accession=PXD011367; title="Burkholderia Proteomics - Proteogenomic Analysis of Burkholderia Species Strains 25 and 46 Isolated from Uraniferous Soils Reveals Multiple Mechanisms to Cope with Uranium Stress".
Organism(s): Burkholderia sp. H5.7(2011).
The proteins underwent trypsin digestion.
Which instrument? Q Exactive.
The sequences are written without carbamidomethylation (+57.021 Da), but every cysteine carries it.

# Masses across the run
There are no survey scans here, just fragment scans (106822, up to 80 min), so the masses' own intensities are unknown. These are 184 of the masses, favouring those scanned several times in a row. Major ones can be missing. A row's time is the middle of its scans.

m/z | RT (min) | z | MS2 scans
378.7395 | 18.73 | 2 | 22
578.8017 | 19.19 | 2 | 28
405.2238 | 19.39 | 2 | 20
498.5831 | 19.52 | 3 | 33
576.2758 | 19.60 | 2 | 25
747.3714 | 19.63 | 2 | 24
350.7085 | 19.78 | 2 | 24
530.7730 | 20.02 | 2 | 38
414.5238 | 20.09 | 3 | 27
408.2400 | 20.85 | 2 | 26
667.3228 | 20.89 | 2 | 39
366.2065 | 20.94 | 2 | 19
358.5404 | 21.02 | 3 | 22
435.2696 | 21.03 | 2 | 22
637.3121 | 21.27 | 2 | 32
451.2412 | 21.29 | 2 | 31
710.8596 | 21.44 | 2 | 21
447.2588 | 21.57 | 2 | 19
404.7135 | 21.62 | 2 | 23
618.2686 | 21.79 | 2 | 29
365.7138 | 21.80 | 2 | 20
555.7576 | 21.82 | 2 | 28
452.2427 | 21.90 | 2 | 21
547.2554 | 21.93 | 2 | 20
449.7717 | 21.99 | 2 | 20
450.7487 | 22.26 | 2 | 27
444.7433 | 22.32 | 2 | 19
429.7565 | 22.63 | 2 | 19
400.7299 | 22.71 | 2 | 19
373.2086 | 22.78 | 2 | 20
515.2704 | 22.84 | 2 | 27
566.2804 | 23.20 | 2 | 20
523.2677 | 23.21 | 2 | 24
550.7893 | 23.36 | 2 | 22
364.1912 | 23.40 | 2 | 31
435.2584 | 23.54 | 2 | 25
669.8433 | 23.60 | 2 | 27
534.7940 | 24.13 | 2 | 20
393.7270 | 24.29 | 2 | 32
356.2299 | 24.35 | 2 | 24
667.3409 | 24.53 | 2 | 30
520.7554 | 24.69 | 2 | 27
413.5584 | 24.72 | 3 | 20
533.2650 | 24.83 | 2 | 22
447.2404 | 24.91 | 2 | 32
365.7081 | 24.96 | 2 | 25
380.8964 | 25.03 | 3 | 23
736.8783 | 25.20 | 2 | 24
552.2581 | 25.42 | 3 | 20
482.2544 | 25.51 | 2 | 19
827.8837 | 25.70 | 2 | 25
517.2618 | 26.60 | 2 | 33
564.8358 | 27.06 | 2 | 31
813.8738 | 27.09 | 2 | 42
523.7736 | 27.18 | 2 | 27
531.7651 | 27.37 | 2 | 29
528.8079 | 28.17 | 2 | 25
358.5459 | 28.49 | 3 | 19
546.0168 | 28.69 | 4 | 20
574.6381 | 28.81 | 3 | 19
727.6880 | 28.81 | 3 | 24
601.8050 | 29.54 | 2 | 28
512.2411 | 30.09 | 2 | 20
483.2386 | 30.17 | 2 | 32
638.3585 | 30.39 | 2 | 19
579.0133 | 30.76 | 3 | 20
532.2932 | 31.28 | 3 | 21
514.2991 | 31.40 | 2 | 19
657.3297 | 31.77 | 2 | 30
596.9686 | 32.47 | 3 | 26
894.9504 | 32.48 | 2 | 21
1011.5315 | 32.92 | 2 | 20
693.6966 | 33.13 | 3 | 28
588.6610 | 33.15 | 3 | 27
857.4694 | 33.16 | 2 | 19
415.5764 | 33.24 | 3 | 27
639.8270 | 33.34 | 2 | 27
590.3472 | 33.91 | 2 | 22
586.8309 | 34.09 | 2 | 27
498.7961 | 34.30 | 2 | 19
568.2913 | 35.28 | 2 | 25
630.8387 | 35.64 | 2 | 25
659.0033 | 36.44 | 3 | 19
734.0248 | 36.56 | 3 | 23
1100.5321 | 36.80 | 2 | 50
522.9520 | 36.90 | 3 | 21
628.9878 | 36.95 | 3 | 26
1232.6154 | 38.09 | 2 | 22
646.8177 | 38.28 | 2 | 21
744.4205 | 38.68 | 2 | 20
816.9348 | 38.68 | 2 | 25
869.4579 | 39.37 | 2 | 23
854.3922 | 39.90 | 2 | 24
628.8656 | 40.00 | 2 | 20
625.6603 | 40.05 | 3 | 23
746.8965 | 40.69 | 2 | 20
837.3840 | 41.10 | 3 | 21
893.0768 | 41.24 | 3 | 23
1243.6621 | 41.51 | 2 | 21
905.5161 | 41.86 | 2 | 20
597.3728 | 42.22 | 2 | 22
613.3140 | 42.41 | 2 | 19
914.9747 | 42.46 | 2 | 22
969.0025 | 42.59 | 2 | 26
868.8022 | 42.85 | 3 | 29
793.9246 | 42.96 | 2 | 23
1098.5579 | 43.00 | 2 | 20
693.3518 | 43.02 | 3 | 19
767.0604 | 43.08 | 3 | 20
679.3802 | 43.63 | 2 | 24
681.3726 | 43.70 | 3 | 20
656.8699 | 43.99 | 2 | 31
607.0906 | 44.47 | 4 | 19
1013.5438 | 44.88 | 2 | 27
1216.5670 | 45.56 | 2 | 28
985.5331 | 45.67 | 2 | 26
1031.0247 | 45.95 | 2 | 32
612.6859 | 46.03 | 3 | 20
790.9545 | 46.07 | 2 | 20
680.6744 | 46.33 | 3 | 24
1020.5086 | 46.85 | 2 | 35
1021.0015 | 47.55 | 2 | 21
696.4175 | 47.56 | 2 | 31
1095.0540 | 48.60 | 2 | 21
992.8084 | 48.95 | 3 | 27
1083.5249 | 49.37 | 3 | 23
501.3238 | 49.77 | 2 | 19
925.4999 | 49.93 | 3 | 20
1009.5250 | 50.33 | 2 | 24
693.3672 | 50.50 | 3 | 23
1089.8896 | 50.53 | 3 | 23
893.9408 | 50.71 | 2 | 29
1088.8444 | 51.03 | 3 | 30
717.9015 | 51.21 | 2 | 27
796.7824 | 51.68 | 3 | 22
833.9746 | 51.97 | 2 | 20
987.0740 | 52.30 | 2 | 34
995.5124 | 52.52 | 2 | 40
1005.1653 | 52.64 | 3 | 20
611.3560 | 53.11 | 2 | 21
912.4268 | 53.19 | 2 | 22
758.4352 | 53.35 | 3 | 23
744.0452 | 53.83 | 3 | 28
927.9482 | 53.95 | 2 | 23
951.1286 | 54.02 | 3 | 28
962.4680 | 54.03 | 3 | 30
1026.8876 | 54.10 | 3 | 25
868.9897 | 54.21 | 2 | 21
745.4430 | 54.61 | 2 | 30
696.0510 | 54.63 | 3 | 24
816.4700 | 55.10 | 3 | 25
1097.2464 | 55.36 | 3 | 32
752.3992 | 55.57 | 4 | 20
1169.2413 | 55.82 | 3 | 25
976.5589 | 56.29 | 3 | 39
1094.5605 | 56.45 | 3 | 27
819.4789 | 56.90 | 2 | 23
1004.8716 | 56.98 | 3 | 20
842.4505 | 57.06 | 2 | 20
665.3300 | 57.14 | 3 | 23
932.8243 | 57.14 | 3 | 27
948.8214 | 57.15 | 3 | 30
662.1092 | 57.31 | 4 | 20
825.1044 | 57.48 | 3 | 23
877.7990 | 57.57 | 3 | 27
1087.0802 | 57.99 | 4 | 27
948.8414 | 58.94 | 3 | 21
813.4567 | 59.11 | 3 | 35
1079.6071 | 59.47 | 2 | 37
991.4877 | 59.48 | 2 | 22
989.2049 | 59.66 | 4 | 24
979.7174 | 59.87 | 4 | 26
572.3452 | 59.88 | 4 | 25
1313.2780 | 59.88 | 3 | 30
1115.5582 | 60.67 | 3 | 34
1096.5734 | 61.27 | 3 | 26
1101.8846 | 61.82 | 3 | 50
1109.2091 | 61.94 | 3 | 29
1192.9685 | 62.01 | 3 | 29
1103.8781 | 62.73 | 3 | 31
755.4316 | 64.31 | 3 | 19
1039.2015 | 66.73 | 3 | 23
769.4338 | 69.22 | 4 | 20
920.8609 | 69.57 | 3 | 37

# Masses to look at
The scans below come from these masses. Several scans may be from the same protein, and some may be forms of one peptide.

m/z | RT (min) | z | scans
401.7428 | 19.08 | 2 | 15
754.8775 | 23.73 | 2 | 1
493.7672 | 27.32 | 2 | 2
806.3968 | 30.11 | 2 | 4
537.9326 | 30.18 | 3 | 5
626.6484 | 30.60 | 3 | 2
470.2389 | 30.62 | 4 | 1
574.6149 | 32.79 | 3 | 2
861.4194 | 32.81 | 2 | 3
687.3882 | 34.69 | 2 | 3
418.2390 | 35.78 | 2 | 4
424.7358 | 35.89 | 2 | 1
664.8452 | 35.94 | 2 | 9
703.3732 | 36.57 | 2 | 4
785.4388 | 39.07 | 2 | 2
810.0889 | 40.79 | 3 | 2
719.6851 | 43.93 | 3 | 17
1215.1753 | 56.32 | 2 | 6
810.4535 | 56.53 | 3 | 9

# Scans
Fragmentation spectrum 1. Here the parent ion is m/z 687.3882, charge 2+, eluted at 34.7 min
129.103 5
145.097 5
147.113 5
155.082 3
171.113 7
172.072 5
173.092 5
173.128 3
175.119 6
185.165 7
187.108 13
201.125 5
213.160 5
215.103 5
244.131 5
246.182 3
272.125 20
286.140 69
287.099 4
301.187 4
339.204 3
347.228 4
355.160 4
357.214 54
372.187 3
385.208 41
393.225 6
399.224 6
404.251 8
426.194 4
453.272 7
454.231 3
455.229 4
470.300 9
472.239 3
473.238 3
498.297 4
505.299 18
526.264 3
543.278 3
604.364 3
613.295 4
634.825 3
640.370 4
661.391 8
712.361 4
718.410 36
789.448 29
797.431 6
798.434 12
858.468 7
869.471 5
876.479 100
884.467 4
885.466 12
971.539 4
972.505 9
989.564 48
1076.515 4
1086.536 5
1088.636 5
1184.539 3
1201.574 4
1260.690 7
Best match: IGDVISAGGVTGTVK (prob. 0.99)
Ions assigned:
- y1, 147.113
- y2, 246.182
- y3, 347.228
- y4, 404.251
- y5, 505.299
- y6, 604.364
- y7, 661.391
- y8, 718.410
- y9, 789.448
- y10, 876.479
- y11, 989.564
- y12, 1088.636
- y14, 1260.690
- b2, 171.113
- b3, 286.140
- b4, 385.208
- b5, 498.297
- b10, 869.471
- y1-18, 129.103
- y10-18, 858.468
- a4, 357.214
- a5, 470.300
- internal IS-28, 173.128
- internal VI-28, 185.165
- internal DV-28, 187.108
- internal IS, 201.125
- internal VI, 213.160
- internal DV, 215.103
- internal GDV, 272.125

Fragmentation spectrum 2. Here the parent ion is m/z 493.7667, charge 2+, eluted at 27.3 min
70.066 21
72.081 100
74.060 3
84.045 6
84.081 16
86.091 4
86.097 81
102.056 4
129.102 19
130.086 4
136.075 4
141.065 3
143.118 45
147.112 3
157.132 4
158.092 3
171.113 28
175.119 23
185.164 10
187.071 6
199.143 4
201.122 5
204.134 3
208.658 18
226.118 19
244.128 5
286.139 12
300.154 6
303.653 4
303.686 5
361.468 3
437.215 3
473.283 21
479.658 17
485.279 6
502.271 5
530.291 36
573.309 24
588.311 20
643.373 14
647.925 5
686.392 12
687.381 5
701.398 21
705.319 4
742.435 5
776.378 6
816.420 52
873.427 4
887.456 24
Best match: VADLDAQVR (prob. 0.99)
Ions assigned:
- y1, 175.119
- y4, 473.283
- y5, 588.311
- y6, 701.398
- y7, 816.420
- y8, 887.456
- b2, 171.113
- b3, 286.139
- y1-17, 158.092
- a2, 143.118
- internal AD, 187.071
- internal ADL, 300.154
- immonium V, 72.081
- immonium Q-17, 84.045
- immonium L/I, 86.097

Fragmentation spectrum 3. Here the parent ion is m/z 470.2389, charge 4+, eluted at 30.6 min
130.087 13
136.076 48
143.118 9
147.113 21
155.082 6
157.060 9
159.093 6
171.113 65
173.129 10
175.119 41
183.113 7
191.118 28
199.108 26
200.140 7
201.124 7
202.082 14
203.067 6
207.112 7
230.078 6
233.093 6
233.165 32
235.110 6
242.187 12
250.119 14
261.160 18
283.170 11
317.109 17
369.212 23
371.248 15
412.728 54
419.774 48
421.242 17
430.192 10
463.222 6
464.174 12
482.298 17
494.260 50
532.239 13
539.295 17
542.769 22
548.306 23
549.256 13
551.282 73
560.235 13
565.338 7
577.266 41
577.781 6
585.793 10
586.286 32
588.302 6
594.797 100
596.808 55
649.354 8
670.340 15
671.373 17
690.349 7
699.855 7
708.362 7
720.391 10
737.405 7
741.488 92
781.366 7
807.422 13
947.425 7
Best match: IFSDNIANYSATSYRR (prob. 0.90)
Ions assigned:
- y1, 175.119
- y10^2, 594.797
- y12^2, 708.362
- b2, 261.160
- b4, 463.222
- b5, 577.266
- b6, 690.349
- y10-18^2, 585.793
- y10-17^2, 586.286
- y12-17^2, 699.855
- b5-17, 560.235
- a2, 233.165
- internal SDN, 317.109
- immonium Y, 136.076

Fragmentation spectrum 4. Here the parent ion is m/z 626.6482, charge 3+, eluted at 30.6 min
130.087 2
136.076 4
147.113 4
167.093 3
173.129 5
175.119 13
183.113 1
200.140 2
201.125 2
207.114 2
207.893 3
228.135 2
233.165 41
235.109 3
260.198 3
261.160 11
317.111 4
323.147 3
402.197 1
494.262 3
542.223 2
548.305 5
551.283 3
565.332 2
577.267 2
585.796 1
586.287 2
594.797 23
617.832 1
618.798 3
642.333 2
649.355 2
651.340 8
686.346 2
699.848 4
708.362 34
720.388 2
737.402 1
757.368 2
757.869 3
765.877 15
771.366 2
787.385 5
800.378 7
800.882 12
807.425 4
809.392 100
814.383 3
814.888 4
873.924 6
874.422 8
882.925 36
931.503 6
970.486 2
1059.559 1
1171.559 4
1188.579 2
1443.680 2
The same neutral mass as scan 3, in a different charge state and at about the same time. Shared peaks include that scan's b2, b5, y1, y10^2 and y12^2.
Best match: IFSDNIANYSATSYRR (prob. 0.90)
Ions assigned:
- y1, 175.119
- y10, 1188.579
- y10^2, 594.797
- y11^2, 651.340
- y12^2, 708.362
- y13^2, 765.877
- y14^2, 809.392
- y15^2, 882.925
- b2, 261.160
- b5, 577.267
- y10-17, 1171.559
- y10-18^2, 585.796
- y10-17^2, 586.287
- y11-18^2, 642.333
- y12-17^2, 699.848
- y13-17^2, 757.368
- y14-17^2, 800.882
- y15-18^2, 873.924
- y15-17^2, 874.422
- a2, 233.165
- internal NI-28, 200.140
- internal FS-28, 207.114
- internal NI, 228.135
- internal FS, 235.109
- internal SDN, 317.111
- immonium Y, 136.076
- y13-17^2 M+1, 757.869

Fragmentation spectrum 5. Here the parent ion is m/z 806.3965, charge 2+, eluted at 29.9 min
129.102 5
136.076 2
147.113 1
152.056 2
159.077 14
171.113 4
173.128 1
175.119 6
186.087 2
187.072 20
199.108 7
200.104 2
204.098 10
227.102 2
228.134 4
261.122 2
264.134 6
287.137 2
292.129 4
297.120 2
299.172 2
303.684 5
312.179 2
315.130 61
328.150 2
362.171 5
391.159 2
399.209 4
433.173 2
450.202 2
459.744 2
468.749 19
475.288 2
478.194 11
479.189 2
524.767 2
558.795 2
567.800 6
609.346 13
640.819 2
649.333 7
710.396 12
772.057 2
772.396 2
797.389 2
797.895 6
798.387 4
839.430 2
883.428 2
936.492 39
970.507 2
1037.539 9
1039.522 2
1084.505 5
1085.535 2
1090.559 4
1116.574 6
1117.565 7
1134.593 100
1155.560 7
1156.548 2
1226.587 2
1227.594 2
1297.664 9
Best match: DAQYPTPETPISHR (prob. 0.65); alternatively DAQYPTPETPLSHR (prob. 0.30)
The sequence fits with Ile and with Leu.
Ions assigned under the best match:
- y1, 175.119
- y2, 312.179
- y3, 399.209
- y5, 609.346
- y6, 710.396
- y7, 839.430
- y8, 936.492
- y8^2, 468.749
- y9, 1037.539
- y10, 1134.593
- y10^2, 567.800
- y11, 1297.664
- y11^2, 649.333
- b2, 187.072
- b3, 315.130
- b4, 478.194
- y8-18^2, 459.744
- y10-18, 1116.574
- y10-17, 1117.565
- y10-18^2, 558.795
- y11-17^2, 640.819
- b3-18, 297.120
- a2, 159.077
- a3, 287.137
- a4, 450.202
- precursor-18^2, 797.389
- internal PT-28, 171.113
- internal PT, 199.108
- internal AQ, 200.104
- internal PE, 227.102
- internal YP, 261.122
- internal QY-28, 264.134
- internal QY, 292.129
- internal TPE, 328.150
- internal YPT, 362.171
- immonium Y, 136.076

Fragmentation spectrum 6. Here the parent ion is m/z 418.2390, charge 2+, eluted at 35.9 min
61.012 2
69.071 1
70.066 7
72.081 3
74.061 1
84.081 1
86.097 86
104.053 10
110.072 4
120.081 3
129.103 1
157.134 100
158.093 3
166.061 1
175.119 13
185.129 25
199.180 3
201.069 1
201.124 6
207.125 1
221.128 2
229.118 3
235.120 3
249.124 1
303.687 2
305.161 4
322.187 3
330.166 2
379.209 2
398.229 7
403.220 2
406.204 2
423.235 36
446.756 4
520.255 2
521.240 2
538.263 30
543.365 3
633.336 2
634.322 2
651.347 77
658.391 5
Best match: AILDTFR (prob. 0.90)
Ions assigned:
- y1, 175.119
- y2, 322.187
- y3, 423.235
- y4, 538.263
- y5, 651.347
- b2, 185.129
- y1-17, 158.093
- y2-17, 305.161
- y3-17, 406.204
- y4-18, 520.255
- y4-17, 521.240
- y5-18, 633.336
- y5-17, 634.322
- a2, 157.134
- internal LD-28, 201.124
- internal TF-28, 221.128
- internal LD, 229.118
- internal TF, 249.124
- internal LDT, 330.166
- immonium T, 74.061
- immonium L/I, 86.097
- immonium F, 120.081

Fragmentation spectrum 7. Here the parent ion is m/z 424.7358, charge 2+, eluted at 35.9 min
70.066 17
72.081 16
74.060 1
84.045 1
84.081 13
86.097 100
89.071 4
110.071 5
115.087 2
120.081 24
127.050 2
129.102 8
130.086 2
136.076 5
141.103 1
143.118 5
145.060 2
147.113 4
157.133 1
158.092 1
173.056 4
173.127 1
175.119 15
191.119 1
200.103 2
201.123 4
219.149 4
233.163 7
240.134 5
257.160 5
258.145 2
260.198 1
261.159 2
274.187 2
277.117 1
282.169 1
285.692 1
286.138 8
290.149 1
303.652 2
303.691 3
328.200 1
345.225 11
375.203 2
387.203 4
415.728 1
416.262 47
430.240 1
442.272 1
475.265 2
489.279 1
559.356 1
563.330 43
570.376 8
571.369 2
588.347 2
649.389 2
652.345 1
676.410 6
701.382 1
Best match: GDLFAAVR (prob. 0.99)
Ions assigned:
- y1, 175.119
- y2, 274.187
- y3, 345.225
- y4, 416.262
- y5, 563.330
- y5^2, 282.169
- y6, 676.410
- b2, 173.056
- b3, 286.138
- y1-17, 158.092
- y2-17, 257.160
- y3-17, 328.200
- a2, 145.060
- a3, 258.145
- precursor-18^2, 415.728
- internal LF-28, 233.163
- internal LF, 261.159
- internal FAA, 290.149
- immonium V, 72.081
- immonium L/I, 86.097
- immonium F, 120.081

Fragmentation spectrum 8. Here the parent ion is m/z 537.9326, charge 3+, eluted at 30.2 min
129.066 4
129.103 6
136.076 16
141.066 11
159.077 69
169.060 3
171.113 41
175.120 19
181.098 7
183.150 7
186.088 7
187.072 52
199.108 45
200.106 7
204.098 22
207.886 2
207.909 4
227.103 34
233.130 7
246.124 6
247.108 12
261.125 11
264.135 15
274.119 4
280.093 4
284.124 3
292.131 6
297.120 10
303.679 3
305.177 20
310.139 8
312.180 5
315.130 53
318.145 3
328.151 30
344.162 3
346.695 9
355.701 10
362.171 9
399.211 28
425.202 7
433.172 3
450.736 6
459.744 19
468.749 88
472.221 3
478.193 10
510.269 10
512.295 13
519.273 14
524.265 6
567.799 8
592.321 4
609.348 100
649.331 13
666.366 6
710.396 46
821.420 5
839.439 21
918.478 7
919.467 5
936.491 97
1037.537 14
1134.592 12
Best match: DAQYPTPETPISHR (prob. 0.65); alternatively DAQYPTPETPLSHR (prob. 0.30)
The sequence fits with Ile and with Leu.
Ions assigned under the best match:
- y1, 175.120
- y2, 312.180
- y3, 399.211
- y3^2, 200.106
- y4, 512.295
- y5, 609.348
- y5^2, 305.177
- y6, 710.396
- y6^2, 355.701
- y7, 839.439
- y8, 936.491
- y8^2, 468.749
- y9, 1037.537
- y9^2, 519.273
- y10, 1134.592
- y10^2, 567.799
- y11^2, 649.331
- b2, 187.072
- b3, 315.130
- b4, 478.193
- y5-17, 592.321
- y6-18^2, 346.695
- y7-18, 821.420
- y8-18, 918.478
- y8-17, 919.467
- y8-18^2, 459.744
- y9-18^2, 510.269
- b2-18, 169.060
- b3-18, 297.120
- a2, 159.077
- internal PT-28, 171.113
- internal PT-18, 181.098
- internal PT, 199.108
- internal PE, 227.103
- internal YP-28, 233.130
- internal YP, 261.125
- internal QY-28, 264.135
- internal QY, 292.131
- internal TPE-18, 310.139
- internal TPE, 328.151
- internal YPT-18, 344.162
- internal YPT, 362.171
- internal PTPE, 425.202
- immonium Y, 136.076

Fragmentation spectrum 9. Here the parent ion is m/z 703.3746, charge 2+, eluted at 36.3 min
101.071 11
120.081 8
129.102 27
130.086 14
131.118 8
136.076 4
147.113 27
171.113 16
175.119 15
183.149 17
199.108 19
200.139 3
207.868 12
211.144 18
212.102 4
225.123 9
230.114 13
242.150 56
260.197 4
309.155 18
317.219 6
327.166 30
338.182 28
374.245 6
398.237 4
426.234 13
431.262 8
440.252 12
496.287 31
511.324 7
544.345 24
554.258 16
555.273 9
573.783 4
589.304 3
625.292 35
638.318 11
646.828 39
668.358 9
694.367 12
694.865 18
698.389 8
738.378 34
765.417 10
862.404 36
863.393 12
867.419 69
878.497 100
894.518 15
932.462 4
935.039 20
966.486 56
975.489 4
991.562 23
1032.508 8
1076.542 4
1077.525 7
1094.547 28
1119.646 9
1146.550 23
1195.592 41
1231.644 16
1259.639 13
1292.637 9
Best match: IPTQVEIASEYR (prob. 0.99)
Ions assigned:
- y1, 175.119
- y2, 338.182
- y4, 554.258
- y5, 625.292
- y6, 738.378
- y7, 867.419
- y8, 966.486
- y9, 1094.547
- y10, 1195.592
- y11, 1292.637
- y11^2, 646.828
- b2, 211.144
- b4, 440.252
- b6, 668.358
- y9-18, 1076.542
- y9-17, 1077.525
- y10-18^2, 589.304
- y11-17^2, 638.318
- a2, 183.149
- precursor-18^2, 694.367
- precursor-17^2, 694.865
- internal PT-28, 171.113
- internal PT, 199.108
- internal TQ-18, 212.102
- internal TQ, 230.114
- internal PTQ-18, 309.155
- internal PTQ, 327.166
- internal PTQV, 426.234
- immonium Q, 101.071
- immonium Y, 136.076

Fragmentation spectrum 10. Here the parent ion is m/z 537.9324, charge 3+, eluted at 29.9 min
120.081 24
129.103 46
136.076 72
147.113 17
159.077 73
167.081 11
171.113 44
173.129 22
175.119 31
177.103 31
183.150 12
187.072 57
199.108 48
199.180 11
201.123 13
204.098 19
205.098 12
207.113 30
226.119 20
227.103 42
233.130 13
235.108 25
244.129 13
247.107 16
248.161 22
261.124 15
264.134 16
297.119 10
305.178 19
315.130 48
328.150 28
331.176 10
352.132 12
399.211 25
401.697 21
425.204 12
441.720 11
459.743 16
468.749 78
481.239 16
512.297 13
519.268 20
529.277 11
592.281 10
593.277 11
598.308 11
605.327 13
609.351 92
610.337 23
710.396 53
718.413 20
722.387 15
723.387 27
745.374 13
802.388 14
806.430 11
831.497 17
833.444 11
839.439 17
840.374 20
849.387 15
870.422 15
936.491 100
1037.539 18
Best match: DAQYPTPETPISHR (prob. 0.65); alternatively DAQYPTPETPLSHR (prob. 0.30)
The sequence fits with Ile and with Leu.
Ions assigned under the best match:
- y1, 175.119
- y3, 399.211
- y4, 512.297
- y5, 609.351
- y5^2, 305.178
- y6, 710.396
- y7, 839.439
- y8, 936.491
- y8^2, 468.749
- y9, 1037.539
- b2, 187.072
- b3, 315.130
- y8-18^2, 459.743
- b3-18, 297.119
- a2, 159.077
- internal PT-28, 171.113
- internal IS-28, 173.129
- internal PT, 199.108
- internal IS, 201.123
- internal PE, 227.103
- internal YP-28, 233.130
- internal YP, 261.124
- internal TPE, 328.150
- internal PTPE, 425.204
- immonium Y, 136.076

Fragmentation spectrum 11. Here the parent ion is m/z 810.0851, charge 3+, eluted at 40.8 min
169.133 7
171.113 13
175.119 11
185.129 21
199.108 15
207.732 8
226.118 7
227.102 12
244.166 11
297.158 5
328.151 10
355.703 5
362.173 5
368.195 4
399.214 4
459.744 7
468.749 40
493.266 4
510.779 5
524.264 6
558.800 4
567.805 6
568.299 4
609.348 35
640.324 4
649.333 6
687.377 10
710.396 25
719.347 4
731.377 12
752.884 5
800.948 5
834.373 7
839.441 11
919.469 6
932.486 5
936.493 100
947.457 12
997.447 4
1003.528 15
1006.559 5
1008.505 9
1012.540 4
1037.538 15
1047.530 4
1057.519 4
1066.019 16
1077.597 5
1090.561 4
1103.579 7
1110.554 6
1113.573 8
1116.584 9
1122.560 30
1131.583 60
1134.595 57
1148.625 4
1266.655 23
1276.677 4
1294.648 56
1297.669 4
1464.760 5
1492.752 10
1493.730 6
Best match: AILDTFRDAQYPTPETPLSHR (prob. 0.70); alternatively AILDTFRDAQYPTPETPISHR (prob. 0.30)
The sequence fits with Ile and with Leu.
Ions assigned under the best match:
- y1, 175.119
- y3, 399.214
- y5, 609.348
- y6, 710.396
- y6^2, 355.703
- y7, 839.441
- y8, 936.493
- y8^2, 468.749
- y9, 1037.538
- y10, 1134.595
- y10^2, 567.805
- y11, 1297.669
- y11^2, 649.333
- y17^2, 1008.505
- y18^2, 1066.019
- y19^2, 1122.560
- b2, 185.129
- b8, 932.486
- b9, 1003.528
- b10, 1131.583
- b11, 1294.648
- b13, 1492.752
- y8-17, 919.469
- y8-18^2, 459.744
- y10-18, 1116.584
- y10-18^2, 558.800
- y11-18^2, 640.324
- b9-18^2, 493.266
- b10-18, 1113.573
- a11, 1266.655
- a13, 1464.760
- internal PT-28, 171.113
- internal PT, 199.108
- internal PE, 227.102
- internal TPE, 328.151
- internal YPT, 362.173

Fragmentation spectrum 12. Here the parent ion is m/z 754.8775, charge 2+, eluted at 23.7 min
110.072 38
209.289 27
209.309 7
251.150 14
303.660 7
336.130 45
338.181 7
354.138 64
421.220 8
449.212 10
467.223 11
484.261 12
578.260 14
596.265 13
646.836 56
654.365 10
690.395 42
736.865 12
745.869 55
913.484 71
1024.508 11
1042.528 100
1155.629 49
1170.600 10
Best match: ESHLEGTTGIAHTR (prob. 0.90)
Ions assigned:
- y4, 484.261
- y6, 654.365
- y9, 913.484
- y10, 1042.528
- y12^2, 646.836
- b3, 354.138
- b4, 467.223
- b5, 596.265
- y10-18, 1024.508
- b3-18, 336.130
- b4-18, 449.212
- b5-18, 578.260
- precursor-18^2, 745.869
- internal HL, 251.150
- internal SHL, 338.181
- immonium H, 110.072

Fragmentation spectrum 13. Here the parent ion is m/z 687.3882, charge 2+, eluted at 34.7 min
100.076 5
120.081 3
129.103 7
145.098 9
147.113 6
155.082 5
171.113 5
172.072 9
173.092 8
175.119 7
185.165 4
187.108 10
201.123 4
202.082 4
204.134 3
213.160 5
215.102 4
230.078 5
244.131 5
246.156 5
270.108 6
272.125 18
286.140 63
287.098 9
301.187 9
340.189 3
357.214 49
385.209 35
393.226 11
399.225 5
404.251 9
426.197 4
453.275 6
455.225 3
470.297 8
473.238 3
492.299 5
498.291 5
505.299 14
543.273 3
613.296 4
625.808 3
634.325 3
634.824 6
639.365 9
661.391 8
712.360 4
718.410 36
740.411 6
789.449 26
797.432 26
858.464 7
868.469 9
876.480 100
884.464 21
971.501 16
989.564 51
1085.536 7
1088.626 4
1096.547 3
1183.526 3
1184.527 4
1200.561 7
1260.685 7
Same precursor as scan 1 and at about the same time. The peaks in common include that scan's y5, y7, y8, y9, y10, y11, y12 and y14.
Best match: IGDVISAGGVTGTVK (prob. 0.99)
Ions assigned:
- y1, 147.113
- y4, 404.251
- y5, 505.299
- y7, 661.391
- y8, 718.410
- y9, 789.449
- y10, 876.480
- y11, 989.564
- y12, 1088.626
- y14, 1260.685
- b2, 171.113
- b3, 286.140
- b4, 385.209
- b5, 498.291
- y1-18, 129.103
- y10-18, 858.464
- a4, 357.214
- a5, 470.297
- internal VI-28, 185.165
- internal DV-28, 187.108
- internal IS, 201.123
- internal VI, 213.160
- internal DV, 215.102
- internal GDV, 272.125

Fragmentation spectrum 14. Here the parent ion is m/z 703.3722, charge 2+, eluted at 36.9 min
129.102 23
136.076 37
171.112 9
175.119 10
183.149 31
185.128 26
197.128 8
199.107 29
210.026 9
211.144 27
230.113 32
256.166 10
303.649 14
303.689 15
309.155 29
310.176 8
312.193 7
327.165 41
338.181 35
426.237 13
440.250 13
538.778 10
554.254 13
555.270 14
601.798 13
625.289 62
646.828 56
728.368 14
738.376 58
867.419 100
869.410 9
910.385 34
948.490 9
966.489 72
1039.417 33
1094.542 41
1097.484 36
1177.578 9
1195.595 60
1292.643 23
The same precursor as scan 9. Shared peaks include scan 9's y5, y6, y7, y8, y9, y10, y11 and y11^2.
Best match: IPTQVEIASEYR (prob. 0.99)
Ions assigned:
- y1, 175.119
- y2, 338.181
- y4, 554.254
- y5, 625.289
- y6, 738.376
- y7, 867.419
- y8, 966.489
- y9, 1094.542
- y10, 1195.595
- y11, 1292.643
- y11^2, 646.828
- b2, 211.144
- b3, 312.193
- b4, 440.250
- y8-18, 948.490
- y9-18^2, 538.778
- y10-18, 1177.578
- a2, 183.149
- internal PT-28, 171.112
- internal IA, 185.128
- internal PT, 199.107
- internal TQ, 230.113
- internal PTQ-18, 309.155
- internal PTQ, 327.165
- internal PTQV, 426.237
- immonium Y, 136.076

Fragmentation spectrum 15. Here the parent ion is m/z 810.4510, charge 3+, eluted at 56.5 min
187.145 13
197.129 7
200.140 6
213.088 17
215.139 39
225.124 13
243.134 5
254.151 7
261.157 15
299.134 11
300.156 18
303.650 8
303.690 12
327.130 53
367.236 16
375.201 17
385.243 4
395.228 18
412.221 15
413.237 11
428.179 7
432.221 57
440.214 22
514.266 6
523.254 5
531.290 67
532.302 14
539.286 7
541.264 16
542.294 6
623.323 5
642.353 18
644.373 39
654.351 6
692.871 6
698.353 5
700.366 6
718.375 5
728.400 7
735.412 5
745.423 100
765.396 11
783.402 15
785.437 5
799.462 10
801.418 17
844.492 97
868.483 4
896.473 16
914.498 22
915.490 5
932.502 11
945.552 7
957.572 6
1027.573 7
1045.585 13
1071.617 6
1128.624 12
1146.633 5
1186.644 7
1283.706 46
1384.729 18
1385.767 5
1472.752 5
Best match: no peptide assigned

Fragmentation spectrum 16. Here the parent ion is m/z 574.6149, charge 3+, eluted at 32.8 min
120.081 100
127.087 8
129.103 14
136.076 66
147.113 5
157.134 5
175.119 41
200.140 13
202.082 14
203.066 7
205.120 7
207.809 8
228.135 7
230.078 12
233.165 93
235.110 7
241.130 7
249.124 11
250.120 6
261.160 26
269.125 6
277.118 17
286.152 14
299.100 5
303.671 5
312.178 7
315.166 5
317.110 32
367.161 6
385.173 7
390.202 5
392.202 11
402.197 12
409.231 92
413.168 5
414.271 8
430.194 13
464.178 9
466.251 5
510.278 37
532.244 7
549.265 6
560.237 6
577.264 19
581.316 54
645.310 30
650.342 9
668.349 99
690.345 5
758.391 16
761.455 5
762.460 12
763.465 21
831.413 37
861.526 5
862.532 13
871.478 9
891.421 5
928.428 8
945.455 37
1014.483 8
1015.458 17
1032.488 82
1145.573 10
Against scan 4, this peptide measures about 156.10 Da lighter. Recurring here: that scan's b2, b5 and y1. Moved by the same mass: scan 4's y10 to 1032.488 (y9 here).
Best match: IFSDNIANYSATSYR (prob. 0.85); alternatively none of these (prob. 0.15)
Ions assigned:
- y1, 175.119
- y9, 1032.488
- y10, 1145.573
- b2, 261.160
- b5, 577.264
- b6, 690.345
- y9-18, 1014.483
- y9-17, 1015.458
- b5-17, 560.237
- a2, 233.165
- a5, 549.265
- internal SDN-18, 299.100
- internal SDN, 317.110
- internal SDNI, 430.194
- internal FSDN, 464.178
- immonium F, 120.081
- immonium Y, 136.076

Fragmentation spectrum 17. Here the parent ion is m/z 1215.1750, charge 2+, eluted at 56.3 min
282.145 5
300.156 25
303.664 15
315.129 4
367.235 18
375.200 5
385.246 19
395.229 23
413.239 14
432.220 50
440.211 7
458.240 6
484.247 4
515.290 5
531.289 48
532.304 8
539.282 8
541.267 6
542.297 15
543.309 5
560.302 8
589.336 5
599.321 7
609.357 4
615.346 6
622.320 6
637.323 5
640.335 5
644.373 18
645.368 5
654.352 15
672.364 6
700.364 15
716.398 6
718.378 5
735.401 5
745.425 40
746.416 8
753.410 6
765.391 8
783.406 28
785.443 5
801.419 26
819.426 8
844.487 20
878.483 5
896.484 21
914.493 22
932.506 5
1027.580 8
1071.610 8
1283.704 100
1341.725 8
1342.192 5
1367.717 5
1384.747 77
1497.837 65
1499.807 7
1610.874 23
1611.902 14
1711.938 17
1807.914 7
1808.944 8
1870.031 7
Best match: not identified

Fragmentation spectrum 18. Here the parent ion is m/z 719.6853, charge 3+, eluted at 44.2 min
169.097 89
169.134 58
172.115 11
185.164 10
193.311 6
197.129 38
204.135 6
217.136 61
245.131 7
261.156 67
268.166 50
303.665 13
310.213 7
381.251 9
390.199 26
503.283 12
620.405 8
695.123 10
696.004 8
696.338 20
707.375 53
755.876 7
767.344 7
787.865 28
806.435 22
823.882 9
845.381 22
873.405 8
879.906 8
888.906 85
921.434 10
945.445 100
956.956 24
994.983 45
Best match: not identified

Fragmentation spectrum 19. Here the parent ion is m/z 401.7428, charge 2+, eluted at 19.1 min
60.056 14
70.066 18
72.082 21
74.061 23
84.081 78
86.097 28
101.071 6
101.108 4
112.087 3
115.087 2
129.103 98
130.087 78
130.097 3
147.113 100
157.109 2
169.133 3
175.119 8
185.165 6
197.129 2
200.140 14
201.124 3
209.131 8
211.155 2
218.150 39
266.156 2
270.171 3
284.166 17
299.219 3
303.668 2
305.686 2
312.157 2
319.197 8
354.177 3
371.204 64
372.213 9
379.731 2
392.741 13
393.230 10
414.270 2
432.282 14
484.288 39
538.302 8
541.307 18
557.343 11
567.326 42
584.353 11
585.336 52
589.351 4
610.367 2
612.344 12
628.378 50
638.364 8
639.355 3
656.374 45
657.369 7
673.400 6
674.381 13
Best match: RVDLTAK (prob. 0.98)
Ions assigned:
- y1, 147.113
- y2, 218.150
- y3, 319.197
- y4, 432.282
- b3, 371.204
- b4, 484.288
- b5, 585.336
- b6, 656.374
- y1-18, 129.103
- y1-17, 130.087
- y2-18, 200.140
- y2-17, 201.124
- y4-18, 414.270
- b3-17, 354.177
- b5-18, 567.326
- b5-18^2, 284.166
- b6-18, 638.364
- a5, 557.343
- a6, 628.378
- precursor-18^2, 392.741
- precursor-17^2, 393.230
- immonium V, 72.082
- immonium T, 74.061
- immonium K-17, 84.081
- immonium L/I, 86.097
- immonium K, 101.108
- immonium R-17, 112.087

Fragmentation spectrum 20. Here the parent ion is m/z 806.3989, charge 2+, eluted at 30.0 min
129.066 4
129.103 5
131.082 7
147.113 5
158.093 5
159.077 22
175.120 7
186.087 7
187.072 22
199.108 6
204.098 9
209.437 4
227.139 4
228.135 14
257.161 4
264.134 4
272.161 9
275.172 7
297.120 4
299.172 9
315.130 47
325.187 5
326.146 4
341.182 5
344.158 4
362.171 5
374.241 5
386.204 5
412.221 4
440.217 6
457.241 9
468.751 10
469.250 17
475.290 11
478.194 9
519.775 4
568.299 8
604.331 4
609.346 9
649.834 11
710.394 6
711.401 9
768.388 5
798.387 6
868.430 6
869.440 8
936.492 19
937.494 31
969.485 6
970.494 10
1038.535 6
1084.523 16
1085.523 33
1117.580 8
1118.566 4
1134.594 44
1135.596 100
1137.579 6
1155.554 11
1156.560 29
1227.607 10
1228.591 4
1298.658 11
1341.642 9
Best match: DAQYPTPETPISHR (prob. 0.60); alternatively DAQYPTPETPLSHR (prob. 0.30)
The sequence fits with Ile and with Leu.
Ions assigned under the best match:
- y1, 175.120
- y5, 609.346
- y6, 710.394
- y8, 936.492
- y8^2, 468.751
- y10, 1134.594
- b2, 187.072
- b3, 315.130
- b4, 478.194
- y1-17, 158.093
- b3-18, 297.120
- a2, 159.077
- internal YPT, 362.171
Probably co-isolated: SALNAANTTYETVQK, 2+, precursor 805.91. Ions: y1 147.113, b3 272.161, y2 275.172, y3 374.241, b4 386.204, b5 457.241, y4 475.290, y5 604.331, y8 969.485

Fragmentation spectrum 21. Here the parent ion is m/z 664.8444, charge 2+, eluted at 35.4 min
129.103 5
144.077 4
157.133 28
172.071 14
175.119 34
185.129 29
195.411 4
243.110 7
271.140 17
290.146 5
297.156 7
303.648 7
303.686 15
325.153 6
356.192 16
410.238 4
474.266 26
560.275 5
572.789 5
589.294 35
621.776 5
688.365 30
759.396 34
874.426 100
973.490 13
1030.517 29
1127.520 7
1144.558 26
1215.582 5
Best match: IANGVDAVDAIN[Deamidated]R (prob. 0.99)
Ions assigned:
- y1, 175.119
- y2, 290.146
- y4, 474.266
- y5, 589.294
- y6, 688.365
- y7, 759.396
- y8, 874.426
- y9, 973.490
- y10, 1030.517
- y11, 1144.558
- y11^2, 572.789
- y12, 1215.582
- b2, 185.129
- b4, 356.192
- y11-17, 1127.520
- a2, 157.133
- internal NG-28, 144.077
- internal NG, 172.071
- internal ANG, 243.110
- internal NGV, 271.140

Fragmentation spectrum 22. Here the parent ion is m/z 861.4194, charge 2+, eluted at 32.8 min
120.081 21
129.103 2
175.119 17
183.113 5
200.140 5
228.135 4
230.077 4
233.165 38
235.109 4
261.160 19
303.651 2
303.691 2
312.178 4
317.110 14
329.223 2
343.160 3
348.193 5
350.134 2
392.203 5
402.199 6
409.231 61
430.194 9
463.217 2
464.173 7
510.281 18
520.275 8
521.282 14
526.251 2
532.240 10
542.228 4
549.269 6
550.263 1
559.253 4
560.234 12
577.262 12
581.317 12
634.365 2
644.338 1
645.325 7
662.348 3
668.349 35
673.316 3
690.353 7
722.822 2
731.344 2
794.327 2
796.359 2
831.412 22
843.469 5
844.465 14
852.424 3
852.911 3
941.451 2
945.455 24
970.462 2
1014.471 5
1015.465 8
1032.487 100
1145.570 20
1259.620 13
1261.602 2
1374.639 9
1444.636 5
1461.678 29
Same neutral mass as scan 16, in a different charge state and at about the same time. Recurring here: scan 16's b2, b5, b6, y1, y9 and y10.
Best match: IFSDNIANYSATSYR (prob. 0.90)
Ions assigned:
- y1, 175.119
- y9, 1032.487
- y10, 1145.570
- y11, 1259.620
- y12, 1374.639
- y13, 1461.678
- y13^2, 731.344
- b2, 261.160
- b3, 348.193
- b4, 463.217
- b5, 577.262
- b6, 690.353
- y9-18, 1014.471
- y9-17, 1015.465
- y13-17, 1444.636
- y13-17^2, 722.822
- y14-17^2, 796.359
- b5-18, 559.253
- b5-17, 560.234
- b6-17, 673.316
- a2, 233.165
- a5, 549.269
- precursor-18^2, 852.424
- precursor-17^2, 852.911
- internal NI-28, 200.140
- internal NI, 228.135
- internal DN, 230.077
- internal FS, 235.109
- internal SDN, 317.110
- internal SDNI, 430.194
- immonium F, 120.081

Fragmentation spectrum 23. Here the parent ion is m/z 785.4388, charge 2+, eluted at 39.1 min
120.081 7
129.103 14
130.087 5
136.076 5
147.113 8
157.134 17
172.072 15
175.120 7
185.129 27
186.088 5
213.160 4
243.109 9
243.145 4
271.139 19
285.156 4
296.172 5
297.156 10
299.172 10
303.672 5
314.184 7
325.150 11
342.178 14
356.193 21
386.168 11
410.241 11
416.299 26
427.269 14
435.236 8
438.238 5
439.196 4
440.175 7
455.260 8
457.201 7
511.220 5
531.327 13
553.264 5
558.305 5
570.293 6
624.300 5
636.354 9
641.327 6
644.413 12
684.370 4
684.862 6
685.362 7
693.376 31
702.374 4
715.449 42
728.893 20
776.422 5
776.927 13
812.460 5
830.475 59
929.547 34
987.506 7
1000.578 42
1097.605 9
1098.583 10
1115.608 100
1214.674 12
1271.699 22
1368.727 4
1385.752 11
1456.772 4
Against scan 21, this peptide measures about 241.19 Da heavier. Shared peaks include that scan's b2 and b4. Shifted by that mass: that scan's y1 to 416.299 (y3 here), y2 to 531.327 (y4 here), y4 to 715.449 (y6 here), y5 to 830.475 (y7 here), y6 to 929.547 (y8 here).
Best match: IANGVDAVDAIN[Deamidated]RLK (prob. 0.99)
Ions assigned:
- y1, 147.113
- y3, 416.299
- y4, 531.327
- y5, 644.413
- y6, 715.449
- y7, 830.475
- y8, 929.547
- y9, 1000.578
- y10, 1115.608
- y10^2, 558.305
- y11, 1214.674
- y12, 1271.699
- y12^2, 636.354
- y13, 1385.752
- y13^2, 693.376
- y14, 1456.772
- y14^2, 728.893
- b2, 185.129
- b3, 299.172
- b4, 356.193
- b5, 455.260
- b6, 570.293
- b7, 641.327
- y1-18, 129.103
- y1-17, 130.087
- y7-18, 812.460
- y10-18, 1097.605
- y10-17, 1098.583
- y13-17, 1368.727
- y13-18^2, 684.370
- y13-17^2, 684.862
- b5-17, 438.238
- b6-17, 553.264
- b7-17, 624.300
- a2, 157.134
- a5, 427.269
- precursor-18^2, 776.422
- precursor-17^2, 776.927
- internal NG, 172.072
- internal AN, 186.088
- internal ANG, 243.109
- internal NGV, 271.139
- internal ANGV, 342.178
- internal NGVD, 386.168
- y13-17^2 M+1, 685.362

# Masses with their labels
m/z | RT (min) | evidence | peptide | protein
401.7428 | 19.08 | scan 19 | RVDLTAK | Small-conductance mechanosensitive channel (A0AAQ0JGS0)
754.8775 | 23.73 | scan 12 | ESHLEGTTGIAHTR | a variant or close relative of glmS
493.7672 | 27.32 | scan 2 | VADLDAQVR | glmS
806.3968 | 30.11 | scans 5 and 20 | DAQYPTPETPISHR (I or L uncertain) | Small-conductance mechanosensitive channel (A0AAQ0JGS0)
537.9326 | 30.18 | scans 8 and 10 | DAQYPTPETPISHR (I or L uncertain) | Small-conductance mechanosensitive channel (A0AAQ0JGS0)
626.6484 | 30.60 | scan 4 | IFSDNIANYSATSYRR | Small-conductance mechanosensitive channel (A0AAQ0JGS0)
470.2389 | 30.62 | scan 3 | IFSDNIANYSATSYRR | Small-conductance mechanosensitive channel (A0AAQ0JGS0)
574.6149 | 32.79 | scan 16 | IFSDNIANYSATSYR | Small-conductance mechanosensitive channel (A0AAQ0JGS0)
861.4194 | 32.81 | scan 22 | IFSDNIANYSATSYR | Small-conductance mechanosensitive channel (A0AAQ0JGS0)
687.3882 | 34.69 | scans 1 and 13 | IGDVISAGGVTGTVK | Small-conductance mechanosensitive channel (A0AAQ0JGS0)
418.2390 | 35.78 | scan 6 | AILDTFR | a variant or close relative of Small-conductance mechanosensitive channel (A0AAQ0JGS0)
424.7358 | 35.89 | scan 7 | GDLFAAVR | glmS
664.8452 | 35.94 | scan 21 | IANGVDAVDAIN[Deamidated]R | Small-conductance mechanosensitive channel (A0AAQ0JGS0)
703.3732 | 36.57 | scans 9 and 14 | IPTQVEIASEYR | glmS
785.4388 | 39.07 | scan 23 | IANGVDAVDAIN[Deamidated]RLK | Small-conductance mechanosensitive channel (A0AAQ0JGS0)
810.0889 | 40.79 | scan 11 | AILDTFRDAQYPTPETPLSHR (I or L uncertain) | a variant or close relative of Small-conductance mechanosensitive channel (A0AAQ0JGS0)
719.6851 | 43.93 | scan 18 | not assigned | -
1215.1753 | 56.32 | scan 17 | not assigned | -
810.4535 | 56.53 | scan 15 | not assigned | -

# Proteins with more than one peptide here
- Scans 1, 3, 4, 5, 6, 8, 10, 11, 13, 16, 19, 20, 21, 22 and 23: 9 peptides of Small-conductance mechanosensitive channel (DPR02_29805, A0AAQ0JGS0, Burkholderia cepacia) or of its close relatives.
- Scans 2, 7, 9, 12 and 14: 4 peptides of Glutamine--fructose-6-phosphate aminotransferase [isomerizing] (glmS, A0AB73G2S4, Burkholderia ubonensis) or of its close relatives.